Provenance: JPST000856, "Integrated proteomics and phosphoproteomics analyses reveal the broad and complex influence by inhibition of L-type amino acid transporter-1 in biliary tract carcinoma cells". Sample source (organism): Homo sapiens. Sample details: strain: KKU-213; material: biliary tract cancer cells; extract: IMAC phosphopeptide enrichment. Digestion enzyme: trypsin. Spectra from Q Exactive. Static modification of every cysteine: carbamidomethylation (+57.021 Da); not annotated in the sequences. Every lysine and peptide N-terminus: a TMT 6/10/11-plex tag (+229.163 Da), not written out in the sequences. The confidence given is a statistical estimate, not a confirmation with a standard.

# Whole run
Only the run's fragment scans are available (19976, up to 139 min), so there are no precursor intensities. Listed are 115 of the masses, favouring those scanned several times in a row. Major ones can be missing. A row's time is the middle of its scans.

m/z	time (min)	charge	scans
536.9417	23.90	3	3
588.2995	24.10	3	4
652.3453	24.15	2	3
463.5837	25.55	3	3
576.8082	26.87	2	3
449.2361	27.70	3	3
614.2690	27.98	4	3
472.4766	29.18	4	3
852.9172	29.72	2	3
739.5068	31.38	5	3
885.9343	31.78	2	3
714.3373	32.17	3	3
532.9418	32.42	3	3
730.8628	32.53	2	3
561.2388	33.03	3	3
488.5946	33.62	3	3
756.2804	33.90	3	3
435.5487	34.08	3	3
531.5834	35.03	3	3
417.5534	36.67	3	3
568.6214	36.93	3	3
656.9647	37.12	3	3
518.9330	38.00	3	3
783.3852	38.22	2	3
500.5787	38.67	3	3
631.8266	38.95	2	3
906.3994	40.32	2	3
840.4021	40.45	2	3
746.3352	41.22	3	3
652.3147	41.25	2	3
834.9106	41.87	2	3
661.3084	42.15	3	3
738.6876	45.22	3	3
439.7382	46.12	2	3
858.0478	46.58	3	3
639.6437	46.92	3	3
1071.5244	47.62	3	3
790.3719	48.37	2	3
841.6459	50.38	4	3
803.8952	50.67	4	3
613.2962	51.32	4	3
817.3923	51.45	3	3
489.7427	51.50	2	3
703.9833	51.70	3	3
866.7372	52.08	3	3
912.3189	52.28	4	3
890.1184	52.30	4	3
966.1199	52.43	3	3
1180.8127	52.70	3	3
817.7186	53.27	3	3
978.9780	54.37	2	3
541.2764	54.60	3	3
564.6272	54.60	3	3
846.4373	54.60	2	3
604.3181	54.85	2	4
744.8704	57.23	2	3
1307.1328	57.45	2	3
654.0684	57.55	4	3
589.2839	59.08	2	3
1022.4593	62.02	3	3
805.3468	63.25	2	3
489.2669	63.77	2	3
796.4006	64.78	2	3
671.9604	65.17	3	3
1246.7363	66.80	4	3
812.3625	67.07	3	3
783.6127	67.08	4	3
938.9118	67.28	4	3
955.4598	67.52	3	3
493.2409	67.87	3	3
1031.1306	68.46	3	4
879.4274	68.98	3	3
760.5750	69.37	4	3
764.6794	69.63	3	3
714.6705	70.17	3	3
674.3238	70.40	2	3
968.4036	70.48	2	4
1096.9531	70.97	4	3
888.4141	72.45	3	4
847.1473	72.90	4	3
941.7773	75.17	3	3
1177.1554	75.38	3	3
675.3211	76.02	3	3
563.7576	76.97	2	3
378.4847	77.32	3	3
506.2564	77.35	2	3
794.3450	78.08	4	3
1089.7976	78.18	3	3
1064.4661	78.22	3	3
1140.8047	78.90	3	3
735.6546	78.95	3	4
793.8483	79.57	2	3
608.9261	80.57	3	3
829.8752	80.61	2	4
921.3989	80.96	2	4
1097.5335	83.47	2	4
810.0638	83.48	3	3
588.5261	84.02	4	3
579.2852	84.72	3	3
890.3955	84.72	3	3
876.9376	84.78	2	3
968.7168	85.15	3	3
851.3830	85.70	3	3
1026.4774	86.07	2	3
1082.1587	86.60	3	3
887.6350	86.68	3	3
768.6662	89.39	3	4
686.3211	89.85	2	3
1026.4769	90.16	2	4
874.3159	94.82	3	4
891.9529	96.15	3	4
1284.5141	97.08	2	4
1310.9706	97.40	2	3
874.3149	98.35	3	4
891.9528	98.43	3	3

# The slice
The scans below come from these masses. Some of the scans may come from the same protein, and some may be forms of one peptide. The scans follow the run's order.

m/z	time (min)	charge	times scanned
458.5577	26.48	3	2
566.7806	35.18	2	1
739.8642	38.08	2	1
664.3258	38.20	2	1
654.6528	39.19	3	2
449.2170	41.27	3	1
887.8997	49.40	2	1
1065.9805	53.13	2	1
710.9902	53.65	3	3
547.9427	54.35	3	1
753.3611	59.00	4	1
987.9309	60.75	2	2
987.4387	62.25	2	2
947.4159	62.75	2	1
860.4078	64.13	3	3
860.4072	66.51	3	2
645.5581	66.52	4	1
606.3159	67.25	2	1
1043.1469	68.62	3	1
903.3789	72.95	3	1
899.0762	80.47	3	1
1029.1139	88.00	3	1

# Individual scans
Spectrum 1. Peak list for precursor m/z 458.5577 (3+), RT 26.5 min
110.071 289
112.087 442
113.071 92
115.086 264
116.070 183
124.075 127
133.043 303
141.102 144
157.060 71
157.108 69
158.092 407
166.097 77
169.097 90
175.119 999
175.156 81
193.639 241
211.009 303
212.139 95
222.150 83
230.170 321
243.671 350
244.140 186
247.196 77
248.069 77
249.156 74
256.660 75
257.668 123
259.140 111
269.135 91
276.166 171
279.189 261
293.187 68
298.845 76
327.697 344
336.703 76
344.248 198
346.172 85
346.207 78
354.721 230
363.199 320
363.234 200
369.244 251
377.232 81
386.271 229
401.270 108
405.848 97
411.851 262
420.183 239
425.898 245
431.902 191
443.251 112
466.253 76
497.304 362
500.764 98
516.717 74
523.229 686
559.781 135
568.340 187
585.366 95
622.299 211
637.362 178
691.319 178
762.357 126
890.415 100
Putative peptide: RQAS(+79.97)VCSTR
P(correct): 99%
Other possibilities: -
Fragment assignments: 175.12 y_1, 523.23 y_4, 112.09 imm(R-NH3), 158.09 y_1-NH3, 497.30 b_2-NH3, 327.70 b_4-H3PO4++, 230.17 tag ion, 363.20 y_3, 133.04 imm(C(cam)), 425.90 p-H3PO4+++, 193.64 b_1++, 386.27 b_1, 622.30 y_5, 568.34 b_3-NH3, 691.32 y_6-H3PO4, 276.17 y_2, 762.36 y_7-H3PO4, 257.67 b_2++, 259.14 y_2-NH3, 890.42 y_8-H3PO4, 500.76 b_7-H3PO4++, 585.37 b_3, 346.17 y_3-NH3, 377.23 b_5-H3PO4++, 248.07 internal-CS, 249.16 b_2-NH3++, 157.11 y_1-H2O, 293.19 b_3++

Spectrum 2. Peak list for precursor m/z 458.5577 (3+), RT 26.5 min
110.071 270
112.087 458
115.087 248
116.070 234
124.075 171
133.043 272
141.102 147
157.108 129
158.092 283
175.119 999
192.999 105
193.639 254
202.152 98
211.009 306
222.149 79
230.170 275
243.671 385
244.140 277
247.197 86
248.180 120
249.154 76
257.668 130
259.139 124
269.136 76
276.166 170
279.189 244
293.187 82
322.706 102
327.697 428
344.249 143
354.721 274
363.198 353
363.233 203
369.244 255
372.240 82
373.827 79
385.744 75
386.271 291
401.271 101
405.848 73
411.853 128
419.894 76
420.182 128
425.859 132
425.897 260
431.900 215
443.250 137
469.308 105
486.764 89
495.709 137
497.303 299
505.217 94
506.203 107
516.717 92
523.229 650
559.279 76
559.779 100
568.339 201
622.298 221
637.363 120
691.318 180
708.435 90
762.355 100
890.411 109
The same precursor as scan 1 and at about the same time. Recurring here: that scan's b_1++, b_2++, b_3++, y_1, y_2, y_3, y_4 and y_5.
Putative peptide: RQAS(+79.97)VCSTR
P(correct): 99%
Other possibilities: -
Fragment assignments: 175.12 y_1, 523.23 y_4, 112.09 imm(R-NH3), 327.70 b_4-H3PO4++, 363.20 y_3, 497.30 b_2-NH3, 386.27 b_1, 158.09 y_1-NH3, 230.17 tag ion, 133.04 imm(C(cam)), 425.90 p-H3PO4+++, 193.64 b_1++, 622.30 y_5, 568.34 b_3-NH3, 691.32 y_6-H3PO4, 276.17 y_2, 257.67 b_2++, 157.11 y_1-H2O, 259.14 y_2-NH3, 890.41 y_8-H3PO4, 506.20 y_4-NH3, 762.36 y_7-H3PO4, 505.22 y_4-H2O, 293.19 b_3++, 249.15 b_2-NH3++

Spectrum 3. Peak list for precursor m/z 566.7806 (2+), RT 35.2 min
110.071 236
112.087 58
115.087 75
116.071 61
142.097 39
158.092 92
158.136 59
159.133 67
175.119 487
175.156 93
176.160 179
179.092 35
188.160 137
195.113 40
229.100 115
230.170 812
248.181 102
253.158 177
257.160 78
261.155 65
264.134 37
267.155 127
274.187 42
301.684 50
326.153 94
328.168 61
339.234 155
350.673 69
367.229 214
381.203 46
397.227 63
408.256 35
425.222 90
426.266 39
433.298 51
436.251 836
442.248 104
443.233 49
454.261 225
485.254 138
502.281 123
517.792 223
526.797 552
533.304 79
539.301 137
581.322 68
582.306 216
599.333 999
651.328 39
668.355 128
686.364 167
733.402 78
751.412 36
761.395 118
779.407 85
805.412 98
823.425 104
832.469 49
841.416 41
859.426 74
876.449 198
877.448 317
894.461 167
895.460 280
Putative peptide: HS(+79.97)PPMVR
P(correct): 99%
Other possibilities: -
Fragment assignments: 599.33 y_5, 436.25 b_2-H3PO4, 230.17 tag ion, 175.12 y_1, 110.07 imm(H), 517.79 p-H3PO4++, 582.31 y_5-NH3, 367.23 b_1, 339.23 a_1, 485.25 y_4-NH3, 668.36 y_6-H3PO4, 502.28 y_4, 761.40 b_5-H3PO4, 229.10 internal-PM, 326.15 internal-PPM, 158.09 y_1-NH3, 425.22 internal-PPMV, 533.30 b_3-H3PO4, 257.16 y_2-NH3, 328.17 internal-PMV, 112.09 imm(R-NH3), 381.20 b_5-H3PO4++, 274.19 y_2, 195.11 internal-PP

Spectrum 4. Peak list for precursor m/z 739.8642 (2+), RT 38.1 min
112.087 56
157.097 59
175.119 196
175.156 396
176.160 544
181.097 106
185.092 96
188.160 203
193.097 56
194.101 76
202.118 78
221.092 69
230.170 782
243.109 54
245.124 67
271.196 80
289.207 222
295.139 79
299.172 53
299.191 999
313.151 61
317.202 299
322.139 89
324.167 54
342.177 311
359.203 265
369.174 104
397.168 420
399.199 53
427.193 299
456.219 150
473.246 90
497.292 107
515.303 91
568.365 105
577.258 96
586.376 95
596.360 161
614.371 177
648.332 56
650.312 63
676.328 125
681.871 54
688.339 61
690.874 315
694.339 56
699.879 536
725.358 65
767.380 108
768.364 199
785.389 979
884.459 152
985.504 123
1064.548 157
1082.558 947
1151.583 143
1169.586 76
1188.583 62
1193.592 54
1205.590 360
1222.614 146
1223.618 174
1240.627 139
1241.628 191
Putative peptide: S(+79.97)PTVPSQNPSR
P(correct): 99%
Other possibilities: -
Fragment assignments: 785.39 y_7, 1082.56 y_10, 230.17 tag ion, 397.17 b_1, 690.87 p-H3PO4++, 342.18 y_3-NH3, 427.19 internal-PSQN, 359.20 y_3, 768.36 y_7-NH3, 175.12 y_1, 596.36 b_4-H3PO4, 1064.55 y_10-H2O, 884.46 y_8, 456.22 y_4-NH3, 676.33 b_4-H2O, 985.50 y_9, 767.38 y_7-H2O, 497.29 b_3-H3PO4, 369.17 a_1, 577.26 b_3-H2O, 185.09 internal-PS, 473.25 y_4, 295.14 internal-PSQ-H2O, 245.12 y_2-NH3, 313.15 internal-PSQ, 688.34 y_6, 157.10 internal-PS-CO, 694.34 b_4, 112.09 imm(R-NH3), 243.11 internal-QN

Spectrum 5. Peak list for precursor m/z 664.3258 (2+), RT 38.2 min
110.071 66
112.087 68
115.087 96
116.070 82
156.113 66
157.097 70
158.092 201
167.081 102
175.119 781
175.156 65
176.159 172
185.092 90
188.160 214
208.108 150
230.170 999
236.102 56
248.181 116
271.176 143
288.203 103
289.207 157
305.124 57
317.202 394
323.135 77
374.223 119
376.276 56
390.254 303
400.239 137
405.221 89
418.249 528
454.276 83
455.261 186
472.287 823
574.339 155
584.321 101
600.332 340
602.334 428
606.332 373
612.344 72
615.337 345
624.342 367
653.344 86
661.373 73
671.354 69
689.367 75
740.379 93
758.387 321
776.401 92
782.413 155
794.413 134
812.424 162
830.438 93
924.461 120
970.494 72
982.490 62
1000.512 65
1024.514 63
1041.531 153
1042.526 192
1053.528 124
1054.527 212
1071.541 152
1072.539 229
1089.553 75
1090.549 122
Putative peptide: STPSSS(+79.97)PSLR
P(correct): 95%
Other possibilities: -
Fragment assignments: 230.17 tag ion, 472.29 y_4, 175.12 y_1, 418.25 b_2, 602.33 b_4, 317.20 b_1, 615.34 p-H3PO4++, 758.39 b_6-H3PO4, 390.25 a_2, 158.09 y_1-NH3, 455.26 y_4-NH3, 812.42 y_8-H3PO4, 289.21 a_1, 574.34 a_4, 271.18 y_2-NH3, 400.24 b_2-H2O, 288.20 y_2, 167.08 internal-PS-H2O, 584.32 b_4-H2O, 185.09 internal-PS, 454.28 y_4-H2O, 689.37 b_5, 661.37 a_5, 157.10 internal-PS-CO, 671.35 b_5-H2O, 112.09 imm(R-NH3)

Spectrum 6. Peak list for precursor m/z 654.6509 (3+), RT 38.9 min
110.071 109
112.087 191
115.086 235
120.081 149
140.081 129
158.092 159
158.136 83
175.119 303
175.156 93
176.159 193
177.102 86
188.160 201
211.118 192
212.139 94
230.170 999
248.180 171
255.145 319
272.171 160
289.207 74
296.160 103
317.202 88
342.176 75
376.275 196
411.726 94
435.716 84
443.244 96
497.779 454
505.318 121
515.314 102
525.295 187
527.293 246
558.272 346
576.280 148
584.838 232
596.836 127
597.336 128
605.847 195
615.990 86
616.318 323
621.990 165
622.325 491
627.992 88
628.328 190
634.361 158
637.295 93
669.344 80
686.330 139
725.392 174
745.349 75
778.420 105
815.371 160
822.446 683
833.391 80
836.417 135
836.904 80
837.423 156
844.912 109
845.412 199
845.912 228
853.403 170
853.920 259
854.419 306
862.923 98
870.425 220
Putative peptide: SGS(+79.97)DAGEARPPTPASPR
P(correct): 95%
Other possibilities: -
Fragment assignments: 230.17 tag ion, 822.45 y_8, 558.27 b_4-H3PO4, 255.15 y_2-NH3, 175.12 y_1, 527.29 y_5, 112.09 imm(R-NH3), 525.30 y_10++, 725.39 y_7, 621.99 p-H3PO4+++, 272.17 y_2, 815.37 b_7-H3PO4, 158.09 y_1-NH3, 686.33 b_6-H3PO4, 296.16 internal-PPT, 443.24 b_3-H3PO4, 411.73 y_8++, 317.20 b_1, 342.18 y_3-NH3, 289.21 a_1

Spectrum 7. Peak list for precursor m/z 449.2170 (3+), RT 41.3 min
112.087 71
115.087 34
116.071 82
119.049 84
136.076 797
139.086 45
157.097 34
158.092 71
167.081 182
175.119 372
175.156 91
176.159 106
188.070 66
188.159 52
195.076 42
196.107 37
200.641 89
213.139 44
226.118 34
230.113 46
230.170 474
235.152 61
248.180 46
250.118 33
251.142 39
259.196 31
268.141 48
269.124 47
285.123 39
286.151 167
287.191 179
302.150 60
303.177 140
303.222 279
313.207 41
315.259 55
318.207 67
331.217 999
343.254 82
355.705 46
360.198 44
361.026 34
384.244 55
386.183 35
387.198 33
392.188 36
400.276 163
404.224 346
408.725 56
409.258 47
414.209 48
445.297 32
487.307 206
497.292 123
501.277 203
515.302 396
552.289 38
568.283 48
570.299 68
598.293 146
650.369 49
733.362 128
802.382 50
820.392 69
Putative peptide: TPSYS(+79.97)PTQR
P(correct): 99%
Other possibilities: -
Fragment assignments: 331.22 b_1, 136.08 imm(Y), 230.17 tag ion, 515.30 b_3, 175.12 y_1, 404.22 y_3, 303.22 a_1, 487.31 a_3, 501.28 y_4, 286.15 y_2-NH3, 400.28 a_2, 303.18 y_2, 733.36 y_6-H3PO4, 497.29 b_3-H2O, 112.09 imm(R-NH3), 158.09 y_1-NH3, 820.39 y_7-H3PO4, 570.30 y_5-H3PO4, 230.11 internal-TQ, 251.14 y_4++, 387.20 y_3-NH3

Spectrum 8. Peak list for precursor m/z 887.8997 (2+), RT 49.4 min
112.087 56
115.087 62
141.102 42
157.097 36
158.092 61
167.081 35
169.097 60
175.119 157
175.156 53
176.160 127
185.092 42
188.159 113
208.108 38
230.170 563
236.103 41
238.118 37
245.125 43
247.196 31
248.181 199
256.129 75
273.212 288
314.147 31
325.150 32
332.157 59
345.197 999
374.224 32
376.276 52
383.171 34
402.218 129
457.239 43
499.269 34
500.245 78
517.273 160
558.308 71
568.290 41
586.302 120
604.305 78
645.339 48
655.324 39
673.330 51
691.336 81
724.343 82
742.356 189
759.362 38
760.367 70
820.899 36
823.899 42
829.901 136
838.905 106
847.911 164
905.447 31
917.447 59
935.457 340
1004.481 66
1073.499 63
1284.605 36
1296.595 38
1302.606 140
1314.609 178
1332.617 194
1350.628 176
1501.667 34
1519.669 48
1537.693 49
Putative peptide: N(+0.98)GPS(+79.97)SSPFSSPASSR
P(correct): 90%
Other possibilities: -
Fragment assignments: 345.20 b_1, 230.17 tag ion, 935.46 y_9, 1332.62 y_14-H3PO4, 742.36 b_6-H3PO4, 517.27 y_5, 175.12 y_1, 402.22 b_2, 838.91 p-H3PO4++, 691.34 y_7, 604.31 y_6, 500.25 y_5-NH3, 256.13 internal-SPA, 1004.48 y_10-H2O, 1073.50 b_9-H3PO4, 158.09 y_1-NH3, 169.10 internal-PA, 332.16 y_3-NH3, 917.45 y_9-H2O, 112.09 imm(R-NH3), 673.33 y_7-H2O, 245.13 y_2-NH3, 141.10 internal-PA-CO, 185.09 internal-SP, 568.29 b_4-H3PO4, 655.32 b_5-H3PO4, 238.12 internal-SPA-H2O, 157.10 internal-SP-CO, 167.08 internal-SP-H2O, 499.27 b_3, 374.22 a_2

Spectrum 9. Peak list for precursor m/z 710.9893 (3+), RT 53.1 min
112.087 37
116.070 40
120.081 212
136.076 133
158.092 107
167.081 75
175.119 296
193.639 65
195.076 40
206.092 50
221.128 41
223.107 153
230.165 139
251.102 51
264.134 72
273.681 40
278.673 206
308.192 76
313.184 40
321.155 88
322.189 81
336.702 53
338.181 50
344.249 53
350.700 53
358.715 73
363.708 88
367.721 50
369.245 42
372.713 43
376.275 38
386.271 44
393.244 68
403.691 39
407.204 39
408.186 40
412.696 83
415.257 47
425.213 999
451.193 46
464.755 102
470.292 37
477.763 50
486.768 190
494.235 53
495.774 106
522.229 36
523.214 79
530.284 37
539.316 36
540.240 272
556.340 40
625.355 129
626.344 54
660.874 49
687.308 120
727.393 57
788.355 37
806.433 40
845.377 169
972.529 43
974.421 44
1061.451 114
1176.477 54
Putative peptide: RTS(+79.97)STLDSEGTFNSYR picked at isotope +1
P(correct): 55%
Other possibilities: RTSSTLDSEGT(+79.97)FN(+0.98)SYR 5%; RT(+79.97)SSTLDSEGTFNSYR picked at isotope +1 5%
Fragment assignments for the first candidate: 425.21 y_3, 175.12 y_1, 120.08 imm(F), 278.67 b_3-H3PO4++, 486.77 b_7-H3PO4++, 223.11 internal-SY-CO, 136.08 imm(Y), 158.09 y_1-NH3, 321.16 y_2-NH3, 412.70 b_5-H2O++, 322.19 b_4-H3PO4++, 193.64 b_1++, 251.10 internal-SY, 338.18 y_2, 386.27 b_1, 372.71 b_5-H3PO4++, 972.53 b_7-H3PO4, 408.19 y_3-NH3, 556.34 b_3-H3PO4, 407.20 y_3-H2O, 470.29 b_2-NH3, 530.28 b_8-H3PO4++, 112.09 imm(R-NH3), 522.23 y_4-NH3

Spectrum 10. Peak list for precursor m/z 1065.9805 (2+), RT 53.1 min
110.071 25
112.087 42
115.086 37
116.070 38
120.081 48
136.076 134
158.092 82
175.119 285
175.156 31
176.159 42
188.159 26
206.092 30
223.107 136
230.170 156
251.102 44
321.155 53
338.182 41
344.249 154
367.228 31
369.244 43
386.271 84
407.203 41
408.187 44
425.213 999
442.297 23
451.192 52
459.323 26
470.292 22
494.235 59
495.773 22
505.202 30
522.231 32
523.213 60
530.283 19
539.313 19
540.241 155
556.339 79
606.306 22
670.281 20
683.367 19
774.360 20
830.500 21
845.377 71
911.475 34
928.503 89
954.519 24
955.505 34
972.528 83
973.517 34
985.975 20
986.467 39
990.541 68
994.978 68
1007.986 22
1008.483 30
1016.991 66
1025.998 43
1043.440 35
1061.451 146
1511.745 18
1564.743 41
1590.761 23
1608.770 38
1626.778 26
Putative peptide: RTSSTLDSEGT(+79.97)FN(+0.98)SYR
P(correct): 85%
Other possibilities: -
Fragment assignments: 425.21 y_3, 175.12 y_1, 230.17 tag ion, 540.24 y_4, 223.11 internal-SY-CO, 136.08 imm(Y), 386.27 b_1, 972.53 b_7-H2O, 158.09 y_1-NH3, 556.34 b_3-H2O, 990.54 b_7, 1016.99 p-H3PO4++, 523.21 y_4-NH3, 321.16 y_2-NH3, 120.08 imm(F), 251.10 internal-SY, 408.19 y_3-NH3, 112.09 imm(R-NH3), 338.18 y_2, 407.20 y_3-H2O, 1608.77 b_13-H3PO4, 1043.44 y_9-H3PO4, 973.52 b_7-NH3, 522.23 y_4-H2O, 459.32 a_2, 470.29 b_2-NH3, 670.28 y_5-NH3, 530.28 b_8-H2O++

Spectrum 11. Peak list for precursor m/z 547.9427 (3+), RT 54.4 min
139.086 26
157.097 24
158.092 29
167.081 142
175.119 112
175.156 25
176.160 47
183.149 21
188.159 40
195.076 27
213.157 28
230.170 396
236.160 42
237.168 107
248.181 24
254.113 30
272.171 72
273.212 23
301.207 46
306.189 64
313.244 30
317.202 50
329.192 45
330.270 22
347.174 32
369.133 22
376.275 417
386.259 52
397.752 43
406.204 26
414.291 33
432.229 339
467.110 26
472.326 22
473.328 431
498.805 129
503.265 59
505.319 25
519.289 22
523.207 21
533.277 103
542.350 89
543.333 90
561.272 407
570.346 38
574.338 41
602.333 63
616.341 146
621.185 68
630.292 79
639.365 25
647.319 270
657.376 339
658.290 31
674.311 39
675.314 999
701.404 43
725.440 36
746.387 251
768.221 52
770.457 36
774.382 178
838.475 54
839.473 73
Putative peptide: SDENVLDS(+79.97)PK
P(correct): 99%
Other possibilities: -
Fragment assignments: 675.31 b_4, 473.33 y_2, 376.28 y_1, 561.27 b_3, 230.17 tag ion, 657.38 y_4-H3PO4, 432.23 b_2, 647.32 a_4, 746.39 a_5, 774.38 b_5, 237.17 y_2++, 533.28 a_3, 542.35 y_3-H3PO4, 317.20 b_1, 329.19 y_4-H3PO4++, 770.46 y_5-H3PO4, 658.29 b_4-NH3

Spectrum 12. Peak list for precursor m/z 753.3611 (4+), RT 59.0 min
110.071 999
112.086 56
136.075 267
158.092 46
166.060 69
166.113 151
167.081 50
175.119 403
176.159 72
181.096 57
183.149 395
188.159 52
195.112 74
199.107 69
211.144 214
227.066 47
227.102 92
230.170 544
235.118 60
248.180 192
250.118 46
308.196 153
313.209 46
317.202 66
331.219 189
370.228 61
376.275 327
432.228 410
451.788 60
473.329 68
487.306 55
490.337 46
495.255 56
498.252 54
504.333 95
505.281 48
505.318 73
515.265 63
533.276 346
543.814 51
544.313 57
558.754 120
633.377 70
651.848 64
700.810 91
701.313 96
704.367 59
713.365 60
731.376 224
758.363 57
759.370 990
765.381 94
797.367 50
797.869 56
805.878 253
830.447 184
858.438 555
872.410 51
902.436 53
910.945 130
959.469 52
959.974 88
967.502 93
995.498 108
Putative peptide: SDTPEVHPPLPISQS(+79.97)PENESNDRR
P(correct): 70%
Other possibilities: SDTPEVHPPLPIS(+79.97)QSPENESNDRR 20%; SDTPEVHPPLPISQSPENES(+79.97)NDRR 5%
Fragment assignments for the first candidate: 110.07 imm(H), 759.37 b_5, 858.44 b_6, 230.17 tag ion, 432.23 b_2, 175.12 y_1, 183.15 internal-PL-CO, 533.28 b_3, 805.88 y_14-H3PO4++, 731.38 a_5, 211.14 internal-PL, 331.22 y_2, 830.45 a_6, 308.20 internal-PPL, 166.11 y_2++, 910.95 y_16-H3PO4++, 558.75 y_9++, 995.50 b_7, 701.31 y_12-H3PO4++ iso1, 967.50 a_7, 227.10 internal-PE, 700.81 y_12-H3PO4++, 959.97 y_17-H3PO4++ iso1, 195.11 internal-PP, 199.11 internal-TP, 317.20 b_1, 651.85 b_10++, 515.27 b_3-H2O, 235.12 internal-HP, 181.10 internal-TP-H2O, 112.09 imm(R-NH3), 498.25 b_7++, 959.47 y_17-H3PO4++, 505.28 a_3, 313.21 y_2-H2O, 158.09 y_1-NH3

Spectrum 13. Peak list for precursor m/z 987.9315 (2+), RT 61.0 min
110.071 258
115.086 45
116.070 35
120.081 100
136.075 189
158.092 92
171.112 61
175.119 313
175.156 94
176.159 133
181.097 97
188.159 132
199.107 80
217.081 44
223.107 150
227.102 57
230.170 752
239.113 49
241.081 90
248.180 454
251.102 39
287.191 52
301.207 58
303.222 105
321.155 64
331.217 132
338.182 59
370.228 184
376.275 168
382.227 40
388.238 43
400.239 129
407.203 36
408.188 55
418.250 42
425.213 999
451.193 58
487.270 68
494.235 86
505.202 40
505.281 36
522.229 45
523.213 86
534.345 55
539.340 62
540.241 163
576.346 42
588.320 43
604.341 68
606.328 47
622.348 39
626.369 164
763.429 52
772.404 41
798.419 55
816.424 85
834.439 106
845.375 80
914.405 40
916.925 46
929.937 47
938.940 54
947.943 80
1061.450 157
Compared with scan 10, this peptide measures about 156.10 Da lighter. Shared peaks include scan 10's y_1, y_2, y_3 and y_4. Shifted by that mass: that scan's b_7 to 834.44 (b_6 here).
Putative peptide: TSSTLDSEGT(+79.97)FN(+0.98)SYR
P(correct): 85%
Other possibilities: -
Fragment assignments: 425.21 y_3, 230.17 tag ion, 175.12 y_1, 136.08 imm(Y), 540.24 y_4, 223.11 internal-SY-CO, 331.22 b_1, 400.24 b_2-H2O, 834.44 b_6, 303.22 a_1, 120.08 imm(F), 158.09 y_1-NH3, 523.21 y_4-NH3, 816.42 b_6-H2O, 487.27 b_3-H2O, 321.16 y_2-NH3, 338.18 y_2, 408.19 y_3-NH3, 938.94 p-H3PO4++, 606.33 b_4, 522.23 y_4-H2O, 217.08 internal-SE, 588.32 b_4-H2O, 418.25 b_2, 251.10 internal-SY, 407.20 y_3-H2O, 505.28 b_3

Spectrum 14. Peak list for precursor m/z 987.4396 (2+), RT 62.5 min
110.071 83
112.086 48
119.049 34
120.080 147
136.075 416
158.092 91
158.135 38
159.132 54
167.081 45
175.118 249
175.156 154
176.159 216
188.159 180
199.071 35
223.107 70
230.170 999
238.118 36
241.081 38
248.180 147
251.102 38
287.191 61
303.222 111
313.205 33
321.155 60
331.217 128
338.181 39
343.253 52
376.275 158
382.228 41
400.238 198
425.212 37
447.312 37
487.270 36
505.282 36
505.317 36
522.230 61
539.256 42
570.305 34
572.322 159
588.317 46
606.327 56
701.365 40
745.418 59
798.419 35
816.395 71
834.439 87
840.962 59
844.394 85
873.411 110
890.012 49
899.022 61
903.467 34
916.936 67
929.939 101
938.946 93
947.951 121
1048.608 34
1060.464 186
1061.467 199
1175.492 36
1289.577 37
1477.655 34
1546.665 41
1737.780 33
Compared with scan 13, the neutral mass is about 0.98 Da lighter. The peaks in common include scan 13's b_1, b_3, y_1, y_2 and y_3. Moved by the same mass: that scan's y_4 to 539.26.
Putative peptide: TSST(+79.97)LDSEGTFNSYR
P(correct): 55%
Other possibilities: TSSTLDS(+79.97)EGTFNSYR 30%; TS(+79.97)STLDSEGTFNSYR 10%
Fragment assignments for the first candidate: 230.17 tag ion, 136.08 imm(Y), 175.12 y_1, 1061.47 y_9 iso1, 400.24 b_2-H2O, 1060.46 y_9, 120.08 imm(F), 331.22 b_1, 303.22 a_1, 158.09 y_1-NH3, 844.39 y_7, 522.23 y_4-NH3, 321.16 y_2-NH3, 112.09 imm(R-NH3), 588.32 b_4-H3PO4, 539.26 y_4, 338.18 y_2, 425.21 y_3, 505.28 b_3, 487.27 b_3-H2O, 1175.49 y_10, 903.47 b_7-H3PO4

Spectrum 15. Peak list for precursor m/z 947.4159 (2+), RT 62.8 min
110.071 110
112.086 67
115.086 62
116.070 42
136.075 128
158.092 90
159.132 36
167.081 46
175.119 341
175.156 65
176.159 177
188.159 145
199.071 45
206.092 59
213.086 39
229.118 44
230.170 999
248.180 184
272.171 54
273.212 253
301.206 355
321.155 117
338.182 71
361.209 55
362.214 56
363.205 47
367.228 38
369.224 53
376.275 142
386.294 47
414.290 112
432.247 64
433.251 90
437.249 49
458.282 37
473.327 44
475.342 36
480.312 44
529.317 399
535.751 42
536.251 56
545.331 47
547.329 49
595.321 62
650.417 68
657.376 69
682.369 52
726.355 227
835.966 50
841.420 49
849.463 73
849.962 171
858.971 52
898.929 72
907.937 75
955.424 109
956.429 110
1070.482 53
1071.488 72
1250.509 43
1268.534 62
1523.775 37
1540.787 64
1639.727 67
Putative peptide: ALDQS(+79.97)DNDMSAVYR
P(correct): 99%
Other possibilities: -
Fragment assignments: 230.17 tag ion, 529.32 b_3, 301.21 b_1, 175.12 y_1, 273.21 a_1, 726.36 y_6, 136.08 imm(Y), 321.16 y_2-NH3, 414.29 b_2, 956.43 y_8 iso1, 955.42 y_8, 158.09 y_1-NH3, 338.18 y_2, 657.38 b_4, 112.09 imm(R-NH3), 595.32 y_5, 1070.48 b_8-H3PO4, 841.42 b_6-H3PO4, 437.25 y_3, 386.29 a_2

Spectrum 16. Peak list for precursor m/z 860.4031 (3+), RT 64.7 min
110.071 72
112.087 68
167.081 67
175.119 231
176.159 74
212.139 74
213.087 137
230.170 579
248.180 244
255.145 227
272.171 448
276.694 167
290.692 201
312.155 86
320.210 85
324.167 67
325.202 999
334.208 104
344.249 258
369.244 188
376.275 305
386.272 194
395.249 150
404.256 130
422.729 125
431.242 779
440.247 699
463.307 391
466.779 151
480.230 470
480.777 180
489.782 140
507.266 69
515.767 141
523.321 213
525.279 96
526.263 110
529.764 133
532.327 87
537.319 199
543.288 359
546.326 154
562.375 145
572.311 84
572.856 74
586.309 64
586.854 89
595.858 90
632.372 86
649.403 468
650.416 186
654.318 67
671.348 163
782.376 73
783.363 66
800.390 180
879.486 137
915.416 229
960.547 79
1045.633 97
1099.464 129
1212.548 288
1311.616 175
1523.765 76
Putative peptide: RPPS(+79.97)PDVIVLS(+79.97)DNEQPSSPR
P(correct): 90%
Other possibilities: -
Fragment assignments: 325.20 b_4-H3PO4++, 431.24 b_6-H3PO4++, 230.17 tag ion, 480.23 b_6++, 649.40 b_4-H3PO4, 272.17 y_2, 543.29 y_5, 175.12 y_1, 255.15 y_2-NH3, 290.69 b_3++, 537.32 b_8-H3PO4++, 386.27 b_1, 480.78 b_7-H3PO4++, 800.39 y_7, 671.35 y_6, 213.09 internal-PD, 529.76 b_7++, 526.26 y_5-NH3, 525.28 y_5-H2O, 586.85 b_9-H3PO4++, 312.16 internal-PDV, 960.55 b_7-H3PO4, 782.38 y_7-H2O, 112.09 imm(R-NH3), 654.32 y_6-NH3, 783.36 y_7-NH3, 586.31 b_8++

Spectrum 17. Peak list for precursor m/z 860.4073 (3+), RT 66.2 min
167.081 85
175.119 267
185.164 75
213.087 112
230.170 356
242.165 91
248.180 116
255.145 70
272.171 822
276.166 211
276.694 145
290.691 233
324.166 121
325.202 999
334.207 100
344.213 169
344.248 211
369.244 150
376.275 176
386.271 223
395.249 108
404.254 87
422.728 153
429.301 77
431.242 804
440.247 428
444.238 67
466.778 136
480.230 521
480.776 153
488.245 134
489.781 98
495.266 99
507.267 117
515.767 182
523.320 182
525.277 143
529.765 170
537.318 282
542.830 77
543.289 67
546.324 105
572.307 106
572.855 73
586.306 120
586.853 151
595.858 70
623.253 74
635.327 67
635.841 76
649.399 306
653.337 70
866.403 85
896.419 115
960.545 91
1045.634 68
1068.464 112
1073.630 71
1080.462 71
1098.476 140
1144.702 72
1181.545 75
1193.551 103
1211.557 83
Same precursor as scan 16, but 2 min later. A modification may sit on another residue here, which would move the fragments between the two sites. Recurring here: that scan's b_1, b_3++, b_6++, b_7++, b_8++, y_1 and y_2.
Putative peptide: RPPS(+79.97)PDVIVLSDNEQPSS(+79.97)PR
P(correct): 95%
Other possibilities: -
Fragment assignments: 325.20 b_4-H3PO4++, 272.17 y_2, 431.24 b_6-H3PO4++, 480.23 b_6++, 230.17 tag ion, 649.40 b_4-H3PO4, 537.32 b_8-H3PO4++, 175.12 y_1, 290.69 b_3++, 386.27 b_1, 529.77 b_7++, 480.78 b_7-H3PO4++, 586.85 b_9-H3PO4++, 525.28 y_5-H3PO4, 1098.48 y_10-H3PO4, 586.31 b_8++, 896.42 y_8-H3PO4, 213.09 internal-PD, 242.17 b_2++, 960.55 b_7-H3PO4, 1211.56 y_11-H3PO4, 635.84 b_9++, 623.25 y_5, 1073.63 b_8-H3PO4, 653.34 y_6-H3PO4, 255.15 y_2-NH3

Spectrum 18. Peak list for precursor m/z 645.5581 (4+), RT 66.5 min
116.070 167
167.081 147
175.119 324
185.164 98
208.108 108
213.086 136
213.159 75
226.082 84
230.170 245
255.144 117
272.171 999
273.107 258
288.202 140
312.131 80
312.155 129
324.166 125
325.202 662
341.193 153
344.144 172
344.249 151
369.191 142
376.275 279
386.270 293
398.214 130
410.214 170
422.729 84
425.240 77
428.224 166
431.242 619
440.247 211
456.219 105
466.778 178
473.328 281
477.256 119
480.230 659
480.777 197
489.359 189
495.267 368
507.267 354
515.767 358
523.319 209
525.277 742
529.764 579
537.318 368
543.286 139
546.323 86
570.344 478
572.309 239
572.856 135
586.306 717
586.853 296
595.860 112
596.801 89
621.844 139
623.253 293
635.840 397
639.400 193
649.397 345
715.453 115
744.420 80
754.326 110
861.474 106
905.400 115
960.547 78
The same neutral mass as scan 17, at another charge and at about the same time. Recurring here: that scan's b_1, b_6++, b_7++, b_8++, b_9++, y_1, y_2 and y_5.
Putative peptide: RPPS(+79.97)PDVIVLSDNEQPSS(+79.97)PR
P(correct): 95%
Other possibilities: -
Fragment assignments: 272.17 y_2, 525.28 y_5-H3PO4, 586.31 b_8++, 325.20 b_4-H3PO4++, 480.23 b_6++, 431.24 b_6-H3PO4++, 529.76 b_7++, 635.84 b_9++, 537.32 b_8-H3PO4++, 649.40 b_4-H3PO4, 175.12 y_1, 586.85 b_9-H3PO4++, 386.27 b_1, 623.25 y_5, 230.17 tag ion, 480.78 b_7-H3PO4++, 428.22 y_4-H3PO4, 341.19 y_3-H3PO4, 213.09 internal-PD, 312.16 internal-PDV, 255.14 y_2-NH3, 861.47 b_6-H3PO4, 185.16 internal-VI-CO, 744.42 b_12-H3PO4++, 312.13 y_5++, 960.55 b_7-H3PO4, 425.24 internal-PDVI, 213.16 internal-VI

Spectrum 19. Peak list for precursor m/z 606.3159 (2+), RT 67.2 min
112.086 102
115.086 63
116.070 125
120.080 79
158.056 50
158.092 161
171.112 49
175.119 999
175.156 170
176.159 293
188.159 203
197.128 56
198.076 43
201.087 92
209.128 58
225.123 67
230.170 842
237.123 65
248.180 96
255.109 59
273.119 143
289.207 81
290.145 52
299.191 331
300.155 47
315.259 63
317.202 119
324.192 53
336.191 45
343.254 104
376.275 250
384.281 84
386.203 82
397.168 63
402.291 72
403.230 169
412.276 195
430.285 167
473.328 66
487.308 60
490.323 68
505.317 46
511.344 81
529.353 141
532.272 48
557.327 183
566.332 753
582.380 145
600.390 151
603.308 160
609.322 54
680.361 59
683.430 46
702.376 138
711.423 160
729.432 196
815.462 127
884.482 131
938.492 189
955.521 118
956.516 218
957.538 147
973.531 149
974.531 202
Putative peptide: S(+79.97)IVAELDR
P(correct): 99%
Other possibilities: -
Fragment assignments: 175.12 y_1, 230.17 tag ion, 412.28 b_2-H3PO4, 557.33 p-H3PO4++, 403.23 y_3, 158.09 y_1-NH3, 711.42 b_5-H3PO4, 603.31 y_5, 582.38 b_4-H3PO4, 273.12 y_2-NH3, 702.38 y_6, 815.46 y_7, 112.09 imm(R-NH3), 386.20 y_3-NH3, 511.34 b_3-H3PO4, 397.17 b_1, 680.36 b_4, 609.32 b_3, 290.15 y_2, 532.27 y_4, 300.16 internal-VAE

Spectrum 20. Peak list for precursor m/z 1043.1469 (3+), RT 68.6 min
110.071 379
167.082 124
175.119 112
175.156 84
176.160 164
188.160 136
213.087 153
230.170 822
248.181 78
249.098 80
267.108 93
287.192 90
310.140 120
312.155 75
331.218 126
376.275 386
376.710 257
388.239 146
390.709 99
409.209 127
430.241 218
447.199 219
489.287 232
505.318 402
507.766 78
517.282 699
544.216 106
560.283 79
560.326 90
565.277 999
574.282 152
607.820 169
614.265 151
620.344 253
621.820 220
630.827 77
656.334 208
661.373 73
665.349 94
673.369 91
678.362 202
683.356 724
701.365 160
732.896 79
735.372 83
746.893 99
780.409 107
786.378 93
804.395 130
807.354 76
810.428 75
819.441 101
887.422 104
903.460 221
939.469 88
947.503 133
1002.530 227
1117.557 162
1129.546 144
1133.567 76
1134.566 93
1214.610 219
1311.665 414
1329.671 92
Putative peptide: GTTATSAQAN(+0.98)S(+79.97)T(+79.97)PTSVASVVTSAESPASR picked at isotope +1
P(correct): 20%
Other possibilities: GTTATSAQANST(+79.97)PTSVASVVT(+79.97)SAESPASR picked at isotope +2 10%; GTTATSAQANST(+79.97)PTSVASVVTS(+79.97)AESPASR picked at isotope +2 5%; GTTATSAQANS(+79.97)TPTSVASVVT(+79.97)SAESPASR picked at isotope +2 5%
Fragment assignments for the first candidate: 230.17 tag ion, 489.29 b_3, 430.24 y_4, 388.24 b_2, 947.50 b_8, 175.12 y_1, 887.42 y_9-H2O, 819.44 b_7, 1134.57 b_10 iso1, 786.38 y_8-H2O, 287.19 b_1, 560.33 b_4, 1133.57 b_10, 661.37 b_5

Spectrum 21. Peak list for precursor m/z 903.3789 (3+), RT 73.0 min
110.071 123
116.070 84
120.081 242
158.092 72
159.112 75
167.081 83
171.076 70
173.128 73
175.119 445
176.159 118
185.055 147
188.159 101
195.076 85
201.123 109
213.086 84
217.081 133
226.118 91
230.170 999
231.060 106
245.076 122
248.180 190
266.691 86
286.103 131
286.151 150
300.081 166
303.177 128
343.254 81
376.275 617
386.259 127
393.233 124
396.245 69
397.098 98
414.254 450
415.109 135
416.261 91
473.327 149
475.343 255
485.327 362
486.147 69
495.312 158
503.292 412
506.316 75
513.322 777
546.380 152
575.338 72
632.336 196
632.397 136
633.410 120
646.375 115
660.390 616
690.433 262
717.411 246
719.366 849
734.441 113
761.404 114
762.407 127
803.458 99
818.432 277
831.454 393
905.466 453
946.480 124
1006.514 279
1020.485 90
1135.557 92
Putative peptide: PSVFGNDS(+79.97)DDDDETSVSESLQR
P(correct): 99%
Other possibilities: -
Fragment assignments: 230.17 tag ion, 719.37 y_6, 513.32 b_3, 660.39 b_4, 905.47 y_8, 414.25 b_2, 175.12 y_1, 503.29 y_4, 831.45 b_6, 485.33 a_3, 1006.51 y_9, 818.43 y_7, 717.41 b_5, 120.08 imm(F), 632.34 y_5, 495.31 b_3-H2O, 286.15 y_2-NH3, 632.40 a_4, 217.08 internal-SE, 303.18 y_2, 386.26 a_2, 946.48 b_7, 245.08 internal-DE, 201.12 internal-SL, 231.06 internal-DD, 803.46 a_6, 1135.56 y_10, 416.26 y_3, 173.13 internal-SL-CO, 158.09 y_1-NH3, 396.25 b_2-H2O

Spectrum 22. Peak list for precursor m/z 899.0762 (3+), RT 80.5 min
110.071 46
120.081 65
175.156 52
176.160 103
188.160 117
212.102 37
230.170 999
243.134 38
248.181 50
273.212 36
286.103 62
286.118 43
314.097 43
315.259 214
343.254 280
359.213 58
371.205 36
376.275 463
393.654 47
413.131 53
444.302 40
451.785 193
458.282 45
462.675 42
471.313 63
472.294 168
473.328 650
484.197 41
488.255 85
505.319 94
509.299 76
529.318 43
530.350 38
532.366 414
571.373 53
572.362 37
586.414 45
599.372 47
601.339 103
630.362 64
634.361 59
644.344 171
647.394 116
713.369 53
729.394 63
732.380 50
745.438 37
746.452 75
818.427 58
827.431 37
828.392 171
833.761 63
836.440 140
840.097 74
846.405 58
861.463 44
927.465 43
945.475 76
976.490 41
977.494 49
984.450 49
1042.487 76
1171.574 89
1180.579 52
Putative peptide: LEGDS(+79.97)DVDS(+79.97)ELEDRVDGVK
P(correct): 99%
Other possibilities: -
Fragment assignments: 230.17 tag ion, 376.28 y_1, 532.37 y_3, 343.25 b_1, 315.26 a_1, 451.79 y_6++, 828.39 b_6-H3PO4, 644.34 b_4, 472.29 b_2, 836.44 y_13-H3PO4++, 647.39 y_4, 509.30 y_7++, 1042.49 b_8-H3PO4, 630.36 y_9++, 729.39 y_11-H3PO4++, 713.37 b_5-H3PO4, 927.47 b_7-H3PO4, 529.32 b_3, 444.30 a_2, 243.13 internal-EL, 371.21 internal-DRV

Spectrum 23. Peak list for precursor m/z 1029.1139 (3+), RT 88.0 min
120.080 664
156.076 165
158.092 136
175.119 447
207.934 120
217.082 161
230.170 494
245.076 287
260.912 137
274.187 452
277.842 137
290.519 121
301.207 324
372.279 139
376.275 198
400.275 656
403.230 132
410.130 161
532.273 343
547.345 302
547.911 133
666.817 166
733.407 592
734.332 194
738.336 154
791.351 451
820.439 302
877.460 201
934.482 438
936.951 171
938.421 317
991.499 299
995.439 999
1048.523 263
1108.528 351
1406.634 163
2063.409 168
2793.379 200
Putative peptide: AVFGESGGGGGS(+79.97)GEDEQFLGFGSDEEVR
P(correct): 99%
Other possibilities: -
Fragment assignments: 995.44 y_9, 120.08 imm(F), 400.28 b_2, 733.41 b_5, 230.17 tag ion, 274.19 y_2, 791.35 y_7, 175.12 y_1, 934.48 b_8, 1108.53 y_10, 532.27 y_4, 301.21 b_1, 938.42 y_8, 547.35 b_3, 820.44 b_6, 991.50 b_9, 245.08 internal-ED, 1048.52 b_10, 877.46 b_7, 734.33 y_6, 217.08 internal-ES, 372.28 a_2, 158.09 y_1-NH3, 403.23 y_3

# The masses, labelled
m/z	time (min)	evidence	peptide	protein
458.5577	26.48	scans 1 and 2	RQAS(+79.97)VCSTR	BLTP1
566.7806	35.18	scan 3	HS(+79.97)PPMVR	PRPSAP2
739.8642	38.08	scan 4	S(+79.97)PTVPSQNPSR	KMT2A
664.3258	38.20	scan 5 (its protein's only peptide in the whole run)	STPSSS(+79.97)PSLR	GRAMD1A (rests on one peptide)
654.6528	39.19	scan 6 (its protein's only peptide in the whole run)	SGS(+79.97)DAGEARPPTPASPR	SIPA1 (rests on one peptide)
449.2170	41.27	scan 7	TPSYS(+79.97)PTQR	KMT2A
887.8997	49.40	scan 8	N(+0.98)GPS(+79.97)SSPFSSPASSR	POM121 (or a close relative)
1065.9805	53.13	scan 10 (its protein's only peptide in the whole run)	RTSSTLDSEGT(+79.97)FN(+0.98)SYR	TBC1D5 (rests on one peptide)
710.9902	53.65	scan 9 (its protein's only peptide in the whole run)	RTS(+79.97)STLDSEGTFNSYR picked at isotope +1 (uncertain)	TBC1D5, if the peptide is right (rests on one peptide)
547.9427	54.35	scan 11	SDENVLDS(+79.97)PK	BLTP1
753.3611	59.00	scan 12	SDTPEVHPPLPISQS(+79.97)PENESNDRR (site uncertain)	KMT2A
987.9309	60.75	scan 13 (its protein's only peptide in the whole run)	TSSTLDSEGT(+79.97)FN(+0.98)SYR	TBC1D5 (rests on one peptide)
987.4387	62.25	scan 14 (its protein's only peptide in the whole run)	TSST(+79.97)LDSEGTFNSYR (site uncertain)	TBC1D5 (rests on one peptide)
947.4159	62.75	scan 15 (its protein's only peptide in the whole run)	ALDQS(+79.97)DNDMSAVYR	GLYR1 (rests on one peptide)
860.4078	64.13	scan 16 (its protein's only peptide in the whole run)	RPPS(+79.97)PDVIVLS(+79.97)DNEQPSSPR	GATAD2A (rests on one peptide)
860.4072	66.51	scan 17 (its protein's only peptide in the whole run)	RPPS(+79.97)PDVIVLSDNEQPSS(+79.97)PR	GATAD2A (rests on one peptide)
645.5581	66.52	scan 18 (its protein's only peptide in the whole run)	RPPS(+79.97)PDVIVLSDNEQPSS(+79.97)PR	GATAD2A (rests on one peptide)
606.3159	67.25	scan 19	S(+79.97)IVAELDR	COPE
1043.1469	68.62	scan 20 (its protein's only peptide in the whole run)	GTTATSAQAN(+0.98)S(+79.97)T(+79.97)PTSVASVVTSAESPASR picked at isotope +1 (only a guess)	GATAD2A, if the peptide is right (rests on one peptide)
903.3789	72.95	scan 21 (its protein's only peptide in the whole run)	PSVFGNDS(+79.97)DDDDETSVSESLQR	NSRP1 (rests on one peptide)
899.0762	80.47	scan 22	LEGDS(+79.97)DVDS(+79.97)ELEDRVDGVK	MYO18A
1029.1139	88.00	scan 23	AVFGESGGGGGS(+79.97)GEDEQFLGFGSDEEVR	KMT2A

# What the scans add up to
- Scans 1, 2 and 11: 2 peptides of Bridge-like lipid transfer protein family member 1 (BLTP1, Q2LD37). These scans cover residues 1309-1317 and 1348-1357 of its 5005 residues.
- Scans 4, 7, 12 and 23: 4 peptides of Histone-lysine N-methyltransferase 2A (KMT2A, Q03164). These scans cover residues 131-158, 504-527, 2147-2155 and 2938-2948 of its 3969 residues.
- Scans 10, 13 and 14: 2 peptides of TBC1 domain family member 5 (TBC1D5, Q92609). These scans cover residues 41-56 of its 795 residues. Scan 9 may belong here too.